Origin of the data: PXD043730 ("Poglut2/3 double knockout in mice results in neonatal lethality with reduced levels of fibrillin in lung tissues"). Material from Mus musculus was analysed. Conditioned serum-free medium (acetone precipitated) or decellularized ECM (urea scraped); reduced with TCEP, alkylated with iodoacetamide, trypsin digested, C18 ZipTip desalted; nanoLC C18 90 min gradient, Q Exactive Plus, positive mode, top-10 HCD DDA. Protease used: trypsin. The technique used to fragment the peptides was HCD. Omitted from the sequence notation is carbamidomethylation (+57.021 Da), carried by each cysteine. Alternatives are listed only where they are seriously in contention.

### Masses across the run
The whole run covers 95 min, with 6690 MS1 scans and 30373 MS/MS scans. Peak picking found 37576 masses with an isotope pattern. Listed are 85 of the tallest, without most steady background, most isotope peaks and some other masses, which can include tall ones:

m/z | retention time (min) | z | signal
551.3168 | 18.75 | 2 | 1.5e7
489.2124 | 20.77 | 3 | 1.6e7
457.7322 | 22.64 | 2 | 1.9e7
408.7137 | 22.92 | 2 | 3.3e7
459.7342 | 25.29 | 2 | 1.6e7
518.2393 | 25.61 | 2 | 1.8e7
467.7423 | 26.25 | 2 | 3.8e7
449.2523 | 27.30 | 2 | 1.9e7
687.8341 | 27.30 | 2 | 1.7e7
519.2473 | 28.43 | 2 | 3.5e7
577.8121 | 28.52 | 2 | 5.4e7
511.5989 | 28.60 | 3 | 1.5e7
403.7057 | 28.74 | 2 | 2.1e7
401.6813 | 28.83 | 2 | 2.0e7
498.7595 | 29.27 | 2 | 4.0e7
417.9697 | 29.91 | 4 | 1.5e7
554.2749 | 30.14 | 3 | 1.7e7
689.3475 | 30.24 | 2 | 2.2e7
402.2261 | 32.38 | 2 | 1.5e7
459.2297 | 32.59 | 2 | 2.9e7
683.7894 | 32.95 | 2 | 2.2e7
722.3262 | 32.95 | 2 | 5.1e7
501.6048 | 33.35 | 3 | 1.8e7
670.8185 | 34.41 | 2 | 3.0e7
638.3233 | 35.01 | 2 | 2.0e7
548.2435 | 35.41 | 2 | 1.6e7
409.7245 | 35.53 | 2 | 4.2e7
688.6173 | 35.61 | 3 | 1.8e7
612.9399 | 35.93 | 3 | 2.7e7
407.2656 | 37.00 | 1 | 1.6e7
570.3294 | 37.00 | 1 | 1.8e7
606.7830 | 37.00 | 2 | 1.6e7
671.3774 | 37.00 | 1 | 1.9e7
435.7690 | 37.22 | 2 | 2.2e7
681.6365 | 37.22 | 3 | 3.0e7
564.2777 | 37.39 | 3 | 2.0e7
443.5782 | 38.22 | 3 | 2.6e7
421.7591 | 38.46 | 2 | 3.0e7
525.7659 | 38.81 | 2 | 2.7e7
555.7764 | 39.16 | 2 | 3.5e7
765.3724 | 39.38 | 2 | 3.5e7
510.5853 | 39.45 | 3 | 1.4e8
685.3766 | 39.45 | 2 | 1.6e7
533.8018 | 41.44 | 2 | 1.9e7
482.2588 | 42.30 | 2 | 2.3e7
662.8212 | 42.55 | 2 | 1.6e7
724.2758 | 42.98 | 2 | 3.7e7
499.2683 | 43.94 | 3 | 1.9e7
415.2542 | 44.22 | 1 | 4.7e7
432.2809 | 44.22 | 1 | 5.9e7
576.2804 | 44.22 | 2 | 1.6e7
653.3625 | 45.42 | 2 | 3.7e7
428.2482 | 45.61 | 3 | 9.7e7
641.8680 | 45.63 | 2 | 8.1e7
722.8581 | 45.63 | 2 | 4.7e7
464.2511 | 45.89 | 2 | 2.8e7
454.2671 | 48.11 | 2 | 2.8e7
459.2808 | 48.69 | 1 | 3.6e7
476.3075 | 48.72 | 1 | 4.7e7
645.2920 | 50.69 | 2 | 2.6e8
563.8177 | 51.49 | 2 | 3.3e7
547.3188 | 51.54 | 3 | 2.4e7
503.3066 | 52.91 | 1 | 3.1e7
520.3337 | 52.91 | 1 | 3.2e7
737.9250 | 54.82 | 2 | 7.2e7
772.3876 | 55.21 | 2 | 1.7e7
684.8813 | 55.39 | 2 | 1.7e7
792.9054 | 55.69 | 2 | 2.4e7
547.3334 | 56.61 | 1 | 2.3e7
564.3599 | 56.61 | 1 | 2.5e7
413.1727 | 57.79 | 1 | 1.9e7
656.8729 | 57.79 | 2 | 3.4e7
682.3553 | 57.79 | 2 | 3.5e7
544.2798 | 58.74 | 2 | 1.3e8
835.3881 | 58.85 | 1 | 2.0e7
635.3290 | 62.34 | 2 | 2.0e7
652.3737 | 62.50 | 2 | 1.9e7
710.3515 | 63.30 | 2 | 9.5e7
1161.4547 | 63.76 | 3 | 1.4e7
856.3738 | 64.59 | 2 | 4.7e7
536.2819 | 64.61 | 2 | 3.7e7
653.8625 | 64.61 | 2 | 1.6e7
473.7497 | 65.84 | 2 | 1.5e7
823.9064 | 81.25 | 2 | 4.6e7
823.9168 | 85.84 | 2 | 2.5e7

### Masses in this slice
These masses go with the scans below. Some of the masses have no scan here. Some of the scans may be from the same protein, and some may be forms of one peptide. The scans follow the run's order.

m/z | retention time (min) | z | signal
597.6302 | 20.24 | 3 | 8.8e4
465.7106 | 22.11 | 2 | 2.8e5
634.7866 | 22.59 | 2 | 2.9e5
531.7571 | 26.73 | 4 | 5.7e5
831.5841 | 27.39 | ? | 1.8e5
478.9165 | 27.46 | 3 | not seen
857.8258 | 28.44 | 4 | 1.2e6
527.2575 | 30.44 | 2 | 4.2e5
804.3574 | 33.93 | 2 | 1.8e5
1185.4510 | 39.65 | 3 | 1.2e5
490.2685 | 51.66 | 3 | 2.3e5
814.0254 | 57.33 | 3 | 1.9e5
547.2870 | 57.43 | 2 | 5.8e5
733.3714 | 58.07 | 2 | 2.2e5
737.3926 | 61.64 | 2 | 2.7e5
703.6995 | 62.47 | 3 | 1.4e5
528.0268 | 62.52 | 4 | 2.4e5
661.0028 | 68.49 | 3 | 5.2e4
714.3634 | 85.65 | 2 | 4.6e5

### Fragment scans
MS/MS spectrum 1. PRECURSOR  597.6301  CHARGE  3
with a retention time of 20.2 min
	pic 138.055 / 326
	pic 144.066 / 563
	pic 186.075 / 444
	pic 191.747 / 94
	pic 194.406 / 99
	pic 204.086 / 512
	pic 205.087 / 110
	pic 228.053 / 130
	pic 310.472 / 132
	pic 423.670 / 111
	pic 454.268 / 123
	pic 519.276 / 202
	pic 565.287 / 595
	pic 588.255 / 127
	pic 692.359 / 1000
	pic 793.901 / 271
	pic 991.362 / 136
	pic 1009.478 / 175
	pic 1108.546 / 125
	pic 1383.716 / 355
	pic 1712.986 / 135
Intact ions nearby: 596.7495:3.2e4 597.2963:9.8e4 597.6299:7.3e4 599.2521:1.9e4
Top hit: no peptide assigned

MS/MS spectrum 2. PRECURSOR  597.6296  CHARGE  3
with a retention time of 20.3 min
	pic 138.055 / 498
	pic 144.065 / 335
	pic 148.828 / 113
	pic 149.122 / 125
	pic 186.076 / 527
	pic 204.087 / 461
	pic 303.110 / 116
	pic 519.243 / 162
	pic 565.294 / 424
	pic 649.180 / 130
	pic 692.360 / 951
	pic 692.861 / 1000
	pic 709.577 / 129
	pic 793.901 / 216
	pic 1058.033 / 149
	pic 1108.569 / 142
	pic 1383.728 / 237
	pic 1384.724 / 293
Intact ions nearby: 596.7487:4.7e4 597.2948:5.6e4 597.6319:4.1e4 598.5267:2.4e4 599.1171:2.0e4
Top hit: not identified

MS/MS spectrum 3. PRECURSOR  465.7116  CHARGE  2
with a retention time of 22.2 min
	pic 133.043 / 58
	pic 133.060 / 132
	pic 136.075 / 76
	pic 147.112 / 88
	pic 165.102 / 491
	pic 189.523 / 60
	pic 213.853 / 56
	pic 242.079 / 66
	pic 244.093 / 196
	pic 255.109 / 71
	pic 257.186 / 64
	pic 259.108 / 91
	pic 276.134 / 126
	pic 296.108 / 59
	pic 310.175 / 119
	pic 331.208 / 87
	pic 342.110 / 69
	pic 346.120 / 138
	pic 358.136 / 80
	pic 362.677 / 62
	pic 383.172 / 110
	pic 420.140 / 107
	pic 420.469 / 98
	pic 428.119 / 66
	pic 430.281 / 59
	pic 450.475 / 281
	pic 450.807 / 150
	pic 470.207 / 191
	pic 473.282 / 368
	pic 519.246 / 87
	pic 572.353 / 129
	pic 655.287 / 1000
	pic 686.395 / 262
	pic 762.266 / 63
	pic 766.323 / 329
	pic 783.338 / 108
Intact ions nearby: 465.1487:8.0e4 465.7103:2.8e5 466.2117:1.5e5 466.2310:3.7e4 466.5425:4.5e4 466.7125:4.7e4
Top hit: FQGQCYK (98%)
Fragment ions:
y5+: 655.29
y6-NH3+: 766.32
y3+: 470.21
int(GQC): 346.12
b2+: 276.13
y2+: 310.18
y6+: 783.34
b2-NH3+: 259.11
y1+: 147.11
immonium Y: 136.08
immonium C(cam): 133.04

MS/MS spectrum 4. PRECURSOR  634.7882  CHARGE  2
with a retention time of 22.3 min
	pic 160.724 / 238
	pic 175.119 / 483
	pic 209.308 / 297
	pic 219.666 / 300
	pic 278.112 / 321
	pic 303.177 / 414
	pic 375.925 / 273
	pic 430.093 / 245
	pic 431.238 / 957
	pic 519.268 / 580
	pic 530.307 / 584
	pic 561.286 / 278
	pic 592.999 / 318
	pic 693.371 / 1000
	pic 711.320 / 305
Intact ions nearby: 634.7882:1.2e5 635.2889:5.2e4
Top hit: AENNM[+15.9949]YVQQR (99%)
Fragment ions:
y5+: 693.37
y3+: 431.24
y4+: 530.31
y1+: 175.12
y2+: 303.18

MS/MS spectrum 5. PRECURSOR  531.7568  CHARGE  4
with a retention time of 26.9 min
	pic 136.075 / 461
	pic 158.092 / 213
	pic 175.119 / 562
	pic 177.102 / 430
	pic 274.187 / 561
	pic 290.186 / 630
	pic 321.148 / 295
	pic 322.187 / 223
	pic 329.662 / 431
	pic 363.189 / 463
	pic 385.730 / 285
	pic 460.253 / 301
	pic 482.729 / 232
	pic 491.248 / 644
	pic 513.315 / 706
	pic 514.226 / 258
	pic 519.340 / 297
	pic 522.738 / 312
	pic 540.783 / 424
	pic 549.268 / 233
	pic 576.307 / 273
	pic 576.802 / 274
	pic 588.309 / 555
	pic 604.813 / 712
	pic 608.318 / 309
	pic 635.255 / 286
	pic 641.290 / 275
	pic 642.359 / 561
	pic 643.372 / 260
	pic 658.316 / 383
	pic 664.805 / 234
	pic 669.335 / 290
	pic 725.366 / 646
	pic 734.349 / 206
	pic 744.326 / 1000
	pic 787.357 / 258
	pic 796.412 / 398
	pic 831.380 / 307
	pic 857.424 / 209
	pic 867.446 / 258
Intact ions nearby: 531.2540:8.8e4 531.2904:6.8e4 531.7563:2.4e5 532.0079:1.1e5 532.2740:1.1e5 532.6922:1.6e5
Top hit: KREEDEEGAVNAAHQGEVR (99%)
Fragment ions:
y12++: 604.81
y6+: 725.37
y9++: 491.25
y1+: 175.12
y2+: 274.19
y5+: 588.31
y6++: 363.19
b5++: 329.66
y10++: 540.78
y7+: 796.41
b5+: 658.32
b9++: 522.74
y4+: 460.25
b5-NH3++: 321.15
y13++: 669.34
b5-NH3+: 641.29
y11++: 576.31
b9-NH3++: 514.23
b6+: 787.36
y8+: 867.45
b12++: 664.81
y9-NH3++: 482.73
y1-NH3+: 158.09

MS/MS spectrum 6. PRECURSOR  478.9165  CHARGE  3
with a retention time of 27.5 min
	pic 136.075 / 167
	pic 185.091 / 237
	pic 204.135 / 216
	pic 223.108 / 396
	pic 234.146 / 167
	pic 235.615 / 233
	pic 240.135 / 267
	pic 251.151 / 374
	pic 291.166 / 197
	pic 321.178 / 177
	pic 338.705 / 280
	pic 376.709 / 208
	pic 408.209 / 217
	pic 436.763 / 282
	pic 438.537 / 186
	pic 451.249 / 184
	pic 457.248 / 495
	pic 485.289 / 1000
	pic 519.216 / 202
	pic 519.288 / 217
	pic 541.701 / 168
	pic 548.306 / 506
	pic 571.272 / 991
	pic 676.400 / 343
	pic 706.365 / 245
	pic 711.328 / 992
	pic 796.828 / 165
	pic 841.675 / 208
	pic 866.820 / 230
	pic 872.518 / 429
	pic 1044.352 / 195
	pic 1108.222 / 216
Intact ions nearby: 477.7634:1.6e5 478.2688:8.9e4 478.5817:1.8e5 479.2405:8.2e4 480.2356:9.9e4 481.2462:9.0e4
Top hit: M[+15.9949]ETSPPVKGSLSGK picked at isotope +1 (90%)
Fragment ions:
y10++: 485.29
y6+: 548.31
parent-CH4SO+++: 457.25
y9+: 872.52
y7+: 676.40
y9++: 436.76
y7++: 338.71
y2+: 204.14
y3+: 291.17

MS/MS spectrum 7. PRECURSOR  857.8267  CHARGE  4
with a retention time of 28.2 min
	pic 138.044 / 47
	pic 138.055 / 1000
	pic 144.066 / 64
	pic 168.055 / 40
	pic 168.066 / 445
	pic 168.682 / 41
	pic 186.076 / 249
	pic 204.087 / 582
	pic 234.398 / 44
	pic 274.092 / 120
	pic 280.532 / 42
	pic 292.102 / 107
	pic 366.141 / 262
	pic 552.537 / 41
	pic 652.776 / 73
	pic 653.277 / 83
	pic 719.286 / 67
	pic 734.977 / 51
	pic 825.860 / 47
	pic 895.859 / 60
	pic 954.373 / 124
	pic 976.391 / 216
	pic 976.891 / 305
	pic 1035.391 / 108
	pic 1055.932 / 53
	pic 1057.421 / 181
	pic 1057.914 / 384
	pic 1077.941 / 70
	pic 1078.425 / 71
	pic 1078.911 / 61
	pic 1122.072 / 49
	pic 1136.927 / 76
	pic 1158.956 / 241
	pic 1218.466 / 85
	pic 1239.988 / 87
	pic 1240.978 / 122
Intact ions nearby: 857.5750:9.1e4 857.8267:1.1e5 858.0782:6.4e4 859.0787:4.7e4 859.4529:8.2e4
Top hit: unidentified

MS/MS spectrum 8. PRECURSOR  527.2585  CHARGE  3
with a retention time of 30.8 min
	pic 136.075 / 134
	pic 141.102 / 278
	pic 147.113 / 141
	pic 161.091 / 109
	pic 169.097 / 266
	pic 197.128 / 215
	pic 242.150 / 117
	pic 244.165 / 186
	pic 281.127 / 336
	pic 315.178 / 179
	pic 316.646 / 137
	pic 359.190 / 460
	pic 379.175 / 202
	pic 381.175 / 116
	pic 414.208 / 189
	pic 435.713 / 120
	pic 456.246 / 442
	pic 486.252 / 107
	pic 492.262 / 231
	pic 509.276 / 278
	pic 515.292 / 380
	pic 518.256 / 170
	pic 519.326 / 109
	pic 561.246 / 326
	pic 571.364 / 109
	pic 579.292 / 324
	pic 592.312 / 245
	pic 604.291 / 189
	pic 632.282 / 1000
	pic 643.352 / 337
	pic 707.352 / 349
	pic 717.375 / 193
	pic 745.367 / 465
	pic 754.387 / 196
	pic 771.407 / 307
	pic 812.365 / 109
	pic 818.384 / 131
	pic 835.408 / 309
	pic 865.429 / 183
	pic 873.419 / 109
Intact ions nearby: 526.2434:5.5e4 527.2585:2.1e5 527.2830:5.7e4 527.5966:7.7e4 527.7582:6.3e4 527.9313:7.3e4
Top hit: RQEM[+15.9949]AIQQSLGM[+15.9949]R (90%)
Fragment ions:
b5+: 632.28
b6+: 745.37
y5-CH4SO+: 515.29
y6+: 707.35
y6-CH4SO+: 643.35
b4++: 281.13
b4+: 561.25
y5+: 579.29
y7+: 835.41
y7-CH4SO+: 771.41
y4+: 492.26
y3+: 379.18
a6+: 717.38
a5+: 604.29
b3+: 414.21
y3-CH4SO+: 315.18
b5++: 316.65
y7-NH3+: 818.38
int(IQ): 242.15
b7+: 873.42

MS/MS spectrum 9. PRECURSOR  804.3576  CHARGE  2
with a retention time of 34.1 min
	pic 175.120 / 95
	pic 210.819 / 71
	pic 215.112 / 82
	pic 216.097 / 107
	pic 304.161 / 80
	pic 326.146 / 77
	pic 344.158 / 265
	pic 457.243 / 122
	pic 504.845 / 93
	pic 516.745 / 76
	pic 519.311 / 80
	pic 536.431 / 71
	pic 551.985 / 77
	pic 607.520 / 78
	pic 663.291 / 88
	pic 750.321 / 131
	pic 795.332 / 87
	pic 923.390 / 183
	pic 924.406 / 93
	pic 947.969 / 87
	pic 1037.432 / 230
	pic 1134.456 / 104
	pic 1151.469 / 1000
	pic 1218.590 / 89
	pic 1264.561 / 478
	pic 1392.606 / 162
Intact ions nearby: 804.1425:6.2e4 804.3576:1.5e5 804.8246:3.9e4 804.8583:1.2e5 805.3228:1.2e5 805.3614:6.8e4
Top hit: NTQINNSW[+31.9898]GQEER (85%)
Fragment ions:
y9+: 1151.47
y10+: 1264.56
b3+: 344.16
y8+: 1037.43
y7+: 923.39
y11+: 1392.61
b4+: 457.24
b2+: 216.10
y9-NH3+: 1134.46
y1+: 175.12
y2+: 304.16
b3-H2O+: 326.15

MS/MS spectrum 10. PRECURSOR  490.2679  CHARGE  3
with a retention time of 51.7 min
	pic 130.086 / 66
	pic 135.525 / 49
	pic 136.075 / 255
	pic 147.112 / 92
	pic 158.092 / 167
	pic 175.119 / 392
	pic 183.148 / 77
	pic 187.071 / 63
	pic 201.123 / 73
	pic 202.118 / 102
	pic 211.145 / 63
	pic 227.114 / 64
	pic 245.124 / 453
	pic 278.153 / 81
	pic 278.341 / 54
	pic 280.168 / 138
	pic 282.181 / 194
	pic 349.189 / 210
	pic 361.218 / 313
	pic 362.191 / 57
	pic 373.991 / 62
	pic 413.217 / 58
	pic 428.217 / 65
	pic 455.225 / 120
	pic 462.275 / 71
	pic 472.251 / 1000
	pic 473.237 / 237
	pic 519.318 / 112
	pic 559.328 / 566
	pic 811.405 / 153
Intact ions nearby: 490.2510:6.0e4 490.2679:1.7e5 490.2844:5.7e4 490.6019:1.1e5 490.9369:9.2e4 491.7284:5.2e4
Top hit: VKQYYEVPIAMK (99%)
Fragment ions:
y5+: 559.33
immonium Y: 136.08
y3+: 349.19
int(PIA): 282.18
b6+: 811.41
y5++: 280.17
y1+: 147.11
y2+: 278.15
y4+: 462.28
y1-NH3+: 130.09
b2-NH3+: 211.15

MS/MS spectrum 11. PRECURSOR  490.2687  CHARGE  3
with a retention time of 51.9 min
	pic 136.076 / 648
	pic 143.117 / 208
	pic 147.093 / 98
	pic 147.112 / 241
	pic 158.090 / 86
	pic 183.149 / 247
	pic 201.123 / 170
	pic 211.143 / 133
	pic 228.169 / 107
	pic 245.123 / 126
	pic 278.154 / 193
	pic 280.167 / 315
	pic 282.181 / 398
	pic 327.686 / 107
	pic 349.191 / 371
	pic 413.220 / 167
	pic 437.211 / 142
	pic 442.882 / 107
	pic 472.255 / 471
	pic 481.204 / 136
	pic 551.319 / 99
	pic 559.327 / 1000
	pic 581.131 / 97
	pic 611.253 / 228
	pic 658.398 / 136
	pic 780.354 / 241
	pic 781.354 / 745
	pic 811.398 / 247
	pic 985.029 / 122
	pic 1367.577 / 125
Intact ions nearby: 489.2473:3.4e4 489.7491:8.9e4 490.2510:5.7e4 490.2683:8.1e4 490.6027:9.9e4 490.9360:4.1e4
The same precursor as scan 10 and at about the same time. Shared peaks include that scan's b6+, y1+, y2+, y3+, y5+ and y5++.
Top hit: VKQYYEVPIAMK (99%)
Fragment ions:
y5+: 559.33
immonium Y: 136.08
int(PIA): 282.18
y3+: 349.19
y5++: 280.17
b6+: 811.40
y1+: 147.11
y2+: 278.15
int(PIAM): 413.22
y6+: 658.40
b2-NH3+: 211.14
b2+: 228.17

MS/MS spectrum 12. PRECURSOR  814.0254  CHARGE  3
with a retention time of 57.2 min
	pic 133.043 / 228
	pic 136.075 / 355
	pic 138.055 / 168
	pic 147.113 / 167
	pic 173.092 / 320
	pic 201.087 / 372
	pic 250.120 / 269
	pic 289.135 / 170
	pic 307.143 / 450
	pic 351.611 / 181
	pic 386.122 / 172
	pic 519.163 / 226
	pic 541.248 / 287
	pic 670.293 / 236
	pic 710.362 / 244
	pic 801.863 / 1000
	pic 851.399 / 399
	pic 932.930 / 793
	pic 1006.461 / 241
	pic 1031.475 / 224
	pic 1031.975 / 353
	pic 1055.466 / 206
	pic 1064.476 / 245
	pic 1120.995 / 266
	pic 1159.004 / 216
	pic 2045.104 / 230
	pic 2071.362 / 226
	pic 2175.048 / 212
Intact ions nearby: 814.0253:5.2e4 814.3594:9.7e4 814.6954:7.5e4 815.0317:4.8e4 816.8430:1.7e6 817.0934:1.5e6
Top hit: AENNM[+15.9949]YVQQRDEYLESFCK (99%)
Fragment ions:
y12++: 801.86
y14++: 932.93
y2+: 307.14
y13++: 851.40
b2+: 201.09
immonium Y: 136.08
a2+: 173.09
y4+: 541.25
y15++: 1006.46
y5+: 670.29
immonium C(cam): 133.04
y2-H2O+: 289.14
y1+: 147.11

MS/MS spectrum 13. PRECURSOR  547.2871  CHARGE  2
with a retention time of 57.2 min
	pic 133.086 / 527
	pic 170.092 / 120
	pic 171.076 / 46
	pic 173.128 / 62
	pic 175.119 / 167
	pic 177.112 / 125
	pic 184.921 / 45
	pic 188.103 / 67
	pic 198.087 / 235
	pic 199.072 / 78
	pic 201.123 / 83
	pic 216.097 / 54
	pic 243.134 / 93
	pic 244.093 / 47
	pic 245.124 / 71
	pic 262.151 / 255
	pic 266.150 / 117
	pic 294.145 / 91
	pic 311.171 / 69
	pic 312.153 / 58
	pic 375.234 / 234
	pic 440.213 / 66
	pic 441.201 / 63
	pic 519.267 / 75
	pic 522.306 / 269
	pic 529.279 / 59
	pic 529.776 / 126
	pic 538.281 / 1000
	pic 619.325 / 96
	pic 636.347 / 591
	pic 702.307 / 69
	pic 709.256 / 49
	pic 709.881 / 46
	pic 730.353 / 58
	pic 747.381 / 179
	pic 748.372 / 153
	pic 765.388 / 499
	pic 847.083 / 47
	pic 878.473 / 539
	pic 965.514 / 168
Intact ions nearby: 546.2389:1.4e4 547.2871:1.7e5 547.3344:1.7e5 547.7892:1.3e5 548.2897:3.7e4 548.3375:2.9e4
Top hit: QSLENFLSR (99%)
Fragment ions:
parent-H2O++: 538.28
y5+: 636.35
y7+: 878.47
y6+: 765.39
y4+: 522.31
y2+: 262.15
b2-H2O+: 198.09
y3+: 375.23
y6-H2O+: 747.38
y8+: 965.51
y1+: 175.12
y6-NH3+: 748.37
y5-NH3+: 619.33
int(LE): 243.13
int(SL): 201.12
b2-NH3+: 199.07
y2-NH3+: 245.12
b3-H2O+: 311.17
b6-NH3+: 702.31
a2+: 188.10
b4-H2O+: 440.21
b4-NH3+: 441.20
int(SL-CO): 173.13
b3-NH3+: 312.15
b2+: 216.10
int(EN): 244.09

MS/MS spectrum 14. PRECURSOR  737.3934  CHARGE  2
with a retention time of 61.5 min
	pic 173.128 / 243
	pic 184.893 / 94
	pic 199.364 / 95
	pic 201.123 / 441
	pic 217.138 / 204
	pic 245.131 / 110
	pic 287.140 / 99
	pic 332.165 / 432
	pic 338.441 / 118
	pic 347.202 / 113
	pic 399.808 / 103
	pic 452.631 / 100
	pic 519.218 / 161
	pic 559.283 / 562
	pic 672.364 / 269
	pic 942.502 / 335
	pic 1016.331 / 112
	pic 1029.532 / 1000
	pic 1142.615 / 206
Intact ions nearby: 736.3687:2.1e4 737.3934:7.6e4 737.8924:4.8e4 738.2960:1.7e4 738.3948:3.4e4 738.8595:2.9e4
Top hit: SIMISGNVLPDATR (99%)
Fragment ions:
y10+: 1029.53
y5+: 559.28
b2+: 201.12
b3+: 332.17
y9+: 942.50
y6+: 672.36
a2+: 173.13
y11+: 1142.62
int(IM-CO): 217.14
y3+: 347.20
int(IM): 245.13

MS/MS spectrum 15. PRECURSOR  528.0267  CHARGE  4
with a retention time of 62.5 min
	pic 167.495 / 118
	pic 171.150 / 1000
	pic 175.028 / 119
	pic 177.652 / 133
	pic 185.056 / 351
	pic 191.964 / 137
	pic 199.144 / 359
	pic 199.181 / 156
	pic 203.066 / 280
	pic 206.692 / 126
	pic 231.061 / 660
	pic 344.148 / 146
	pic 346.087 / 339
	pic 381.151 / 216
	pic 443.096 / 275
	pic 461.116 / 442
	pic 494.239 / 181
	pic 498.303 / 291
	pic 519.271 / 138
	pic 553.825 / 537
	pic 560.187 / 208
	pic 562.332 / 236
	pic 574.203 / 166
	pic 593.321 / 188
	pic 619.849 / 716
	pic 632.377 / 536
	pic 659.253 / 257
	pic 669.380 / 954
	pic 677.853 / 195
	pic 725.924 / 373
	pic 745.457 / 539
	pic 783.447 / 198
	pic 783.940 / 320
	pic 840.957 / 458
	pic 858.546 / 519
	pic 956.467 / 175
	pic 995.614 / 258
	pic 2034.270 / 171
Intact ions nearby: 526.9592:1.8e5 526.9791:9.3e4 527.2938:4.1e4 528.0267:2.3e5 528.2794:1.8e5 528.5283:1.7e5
Top hit: VVDDDDLVDQHLISELRK (99%)
Fragment ions:
a2+: 171.15
y11++: 669.38
y10++: 619.85
int(DD): 231.06
y6+: 745.46
y9-NH3++: 553.83
y5+: 632.38
y7+: 858.55
y14++: 840.96
int(DDDD): 461.12
y12++: 725.92
b2+: 199.14
int(DDD): 346.09
y8++: 498.30
int(DD-CO): 203.07
y8+: 995.61
b6+: 659.25
y9++: 562.33
int(DQH): 381.15
y13++: 783.45
int(DQHL): 494.24
int(DDL): 344.15

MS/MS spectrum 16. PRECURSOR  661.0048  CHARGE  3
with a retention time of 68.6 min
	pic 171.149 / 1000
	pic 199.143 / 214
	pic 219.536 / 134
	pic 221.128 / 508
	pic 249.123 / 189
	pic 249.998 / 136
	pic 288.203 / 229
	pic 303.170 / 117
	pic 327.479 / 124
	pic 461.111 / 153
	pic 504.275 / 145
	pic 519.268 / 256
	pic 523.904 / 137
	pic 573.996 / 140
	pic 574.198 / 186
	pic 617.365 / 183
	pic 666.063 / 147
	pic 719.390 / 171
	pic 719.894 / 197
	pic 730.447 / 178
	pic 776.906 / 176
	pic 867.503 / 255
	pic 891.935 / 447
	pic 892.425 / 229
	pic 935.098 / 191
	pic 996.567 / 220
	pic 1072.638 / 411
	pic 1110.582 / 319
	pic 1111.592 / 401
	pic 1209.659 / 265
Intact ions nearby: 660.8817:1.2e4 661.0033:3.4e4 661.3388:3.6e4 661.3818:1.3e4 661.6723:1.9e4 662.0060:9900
Relative to scan 15, this peptide measures about 128.09 Da lighter. Shared peaks include that scan's b2+. Moved by the same mass, divided by the ion's charge: scan 15's y6+ to 617.37 (y5+ here), y7+ to 730.45 (y6+ here), y13++ to 719.39 (y12++ here), y14++ to 776.91 (y13++ here).
Top hit: VVDDDDLVDQHLISELR (99%)
Fragment ions:
a2+: 171.15
y15++: 891.94
y9+ iso1: 1111.59
y9+: 1110.58
y10+: 1209.66
y7+: 867.50
y2+: 288.20
b2+: 199.14
y12++ iso1: 719.89
y5+: 617.37
y6+: 730.45
y13++: 776.91
y12++: 719.39
y4+: 504.28

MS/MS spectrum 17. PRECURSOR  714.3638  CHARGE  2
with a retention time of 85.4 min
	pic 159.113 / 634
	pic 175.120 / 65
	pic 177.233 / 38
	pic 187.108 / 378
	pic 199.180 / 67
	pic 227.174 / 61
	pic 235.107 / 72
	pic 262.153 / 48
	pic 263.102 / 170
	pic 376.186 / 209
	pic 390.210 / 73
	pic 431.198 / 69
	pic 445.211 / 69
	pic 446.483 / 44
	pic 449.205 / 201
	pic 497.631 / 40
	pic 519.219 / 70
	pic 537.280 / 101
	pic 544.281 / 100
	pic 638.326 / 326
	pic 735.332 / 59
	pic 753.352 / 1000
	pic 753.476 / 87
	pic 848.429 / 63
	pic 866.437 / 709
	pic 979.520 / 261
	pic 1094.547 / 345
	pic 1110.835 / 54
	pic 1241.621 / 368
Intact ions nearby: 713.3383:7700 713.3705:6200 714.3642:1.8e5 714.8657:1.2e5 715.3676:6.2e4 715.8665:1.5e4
Top hit: SVFDLIDTFQSR (99%)
Fragment ions:
y6+: 753.35
y7+: 866.44
a2+: 159.11
b2+: 187.11
y10+: 1241.62
y9+: 1094.55
y5+: 638.33
y8+: 979.52
int(FDL): 376.19
b4+: 449.21
int(FD): 263.10
y4+: 537.28
b5-H2O+: 544.28
y3+: 390.21
int(FD-CO): 235.11
b4-H2O+: 431.20
int(LI-CO): 199.18
y1+: 175.12
y7-H2O+: 848.43
int(LI): 227.17
y2+: 262.15

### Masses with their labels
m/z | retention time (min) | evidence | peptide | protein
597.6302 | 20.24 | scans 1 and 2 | unknown | -
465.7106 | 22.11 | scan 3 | FQGQCYK | Vcan
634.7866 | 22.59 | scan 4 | AENNM[+15.9949]YVQQR | Ccdc80
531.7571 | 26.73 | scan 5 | KREEDEEGAVNAAHQGEVR | a variant or close relative of Vcan
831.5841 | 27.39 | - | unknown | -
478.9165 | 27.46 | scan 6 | M[+15.9949]ETSPPVKGSLSGK picked at isotope +1 | Vcan
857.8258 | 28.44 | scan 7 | unknown | -
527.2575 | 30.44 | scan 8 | RQEM[+15.9949]AIQQSLGM[+15.9949]R | Ccdc80
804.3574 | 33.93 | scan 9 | NTQINNSW[+31.9898]GQEER | Lgals9
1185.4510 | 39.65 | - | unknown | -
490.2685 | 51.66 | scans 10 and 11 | VKQYYEVPIAMK | Ccdc80
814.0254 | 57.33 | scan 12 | AENNM[+15.9949]YVQQRDEYLESFCK | Ccdc80
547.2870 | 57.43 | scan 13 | QSLENFLSR | Ccdc80
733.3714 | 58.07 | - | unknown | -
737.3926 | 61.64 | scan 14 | SIMISGNVLPDATR | Lgals9
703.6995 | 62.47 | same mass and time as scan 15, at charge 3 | VVDDDDLVDQHLISELRK | Ccdc80
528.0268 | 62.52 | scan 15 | VVDDDDLVDQHLISELRK | Ccdc80
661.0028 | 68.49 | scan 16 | VVDDDDLVDQHLISELR | Ccdc80
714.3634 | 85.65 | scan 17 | SVFDLIDTFQSR | Ccdc80

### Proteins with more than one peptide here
- Scans 3, 5 and 6: 3 peptides of Versican core protein (Vcan, Q62059) or of its close relatives.
- Scans 4, 8, 10, 11, 12, 13, 15, 16 and 17: 8 peptides of Coiled-coil domain-containing protein 80 (Ccdc80, Q8R2G6). These scans cover residues 632-650, 685-702, 722-745, 765-773 and 899-911 of its 949 residues.
- Scans 9 and 14: 2 peptides of Galectin-9 (Lgals9, O08573). These scans cover residues 238-251 and 278-290 of its 353 residues.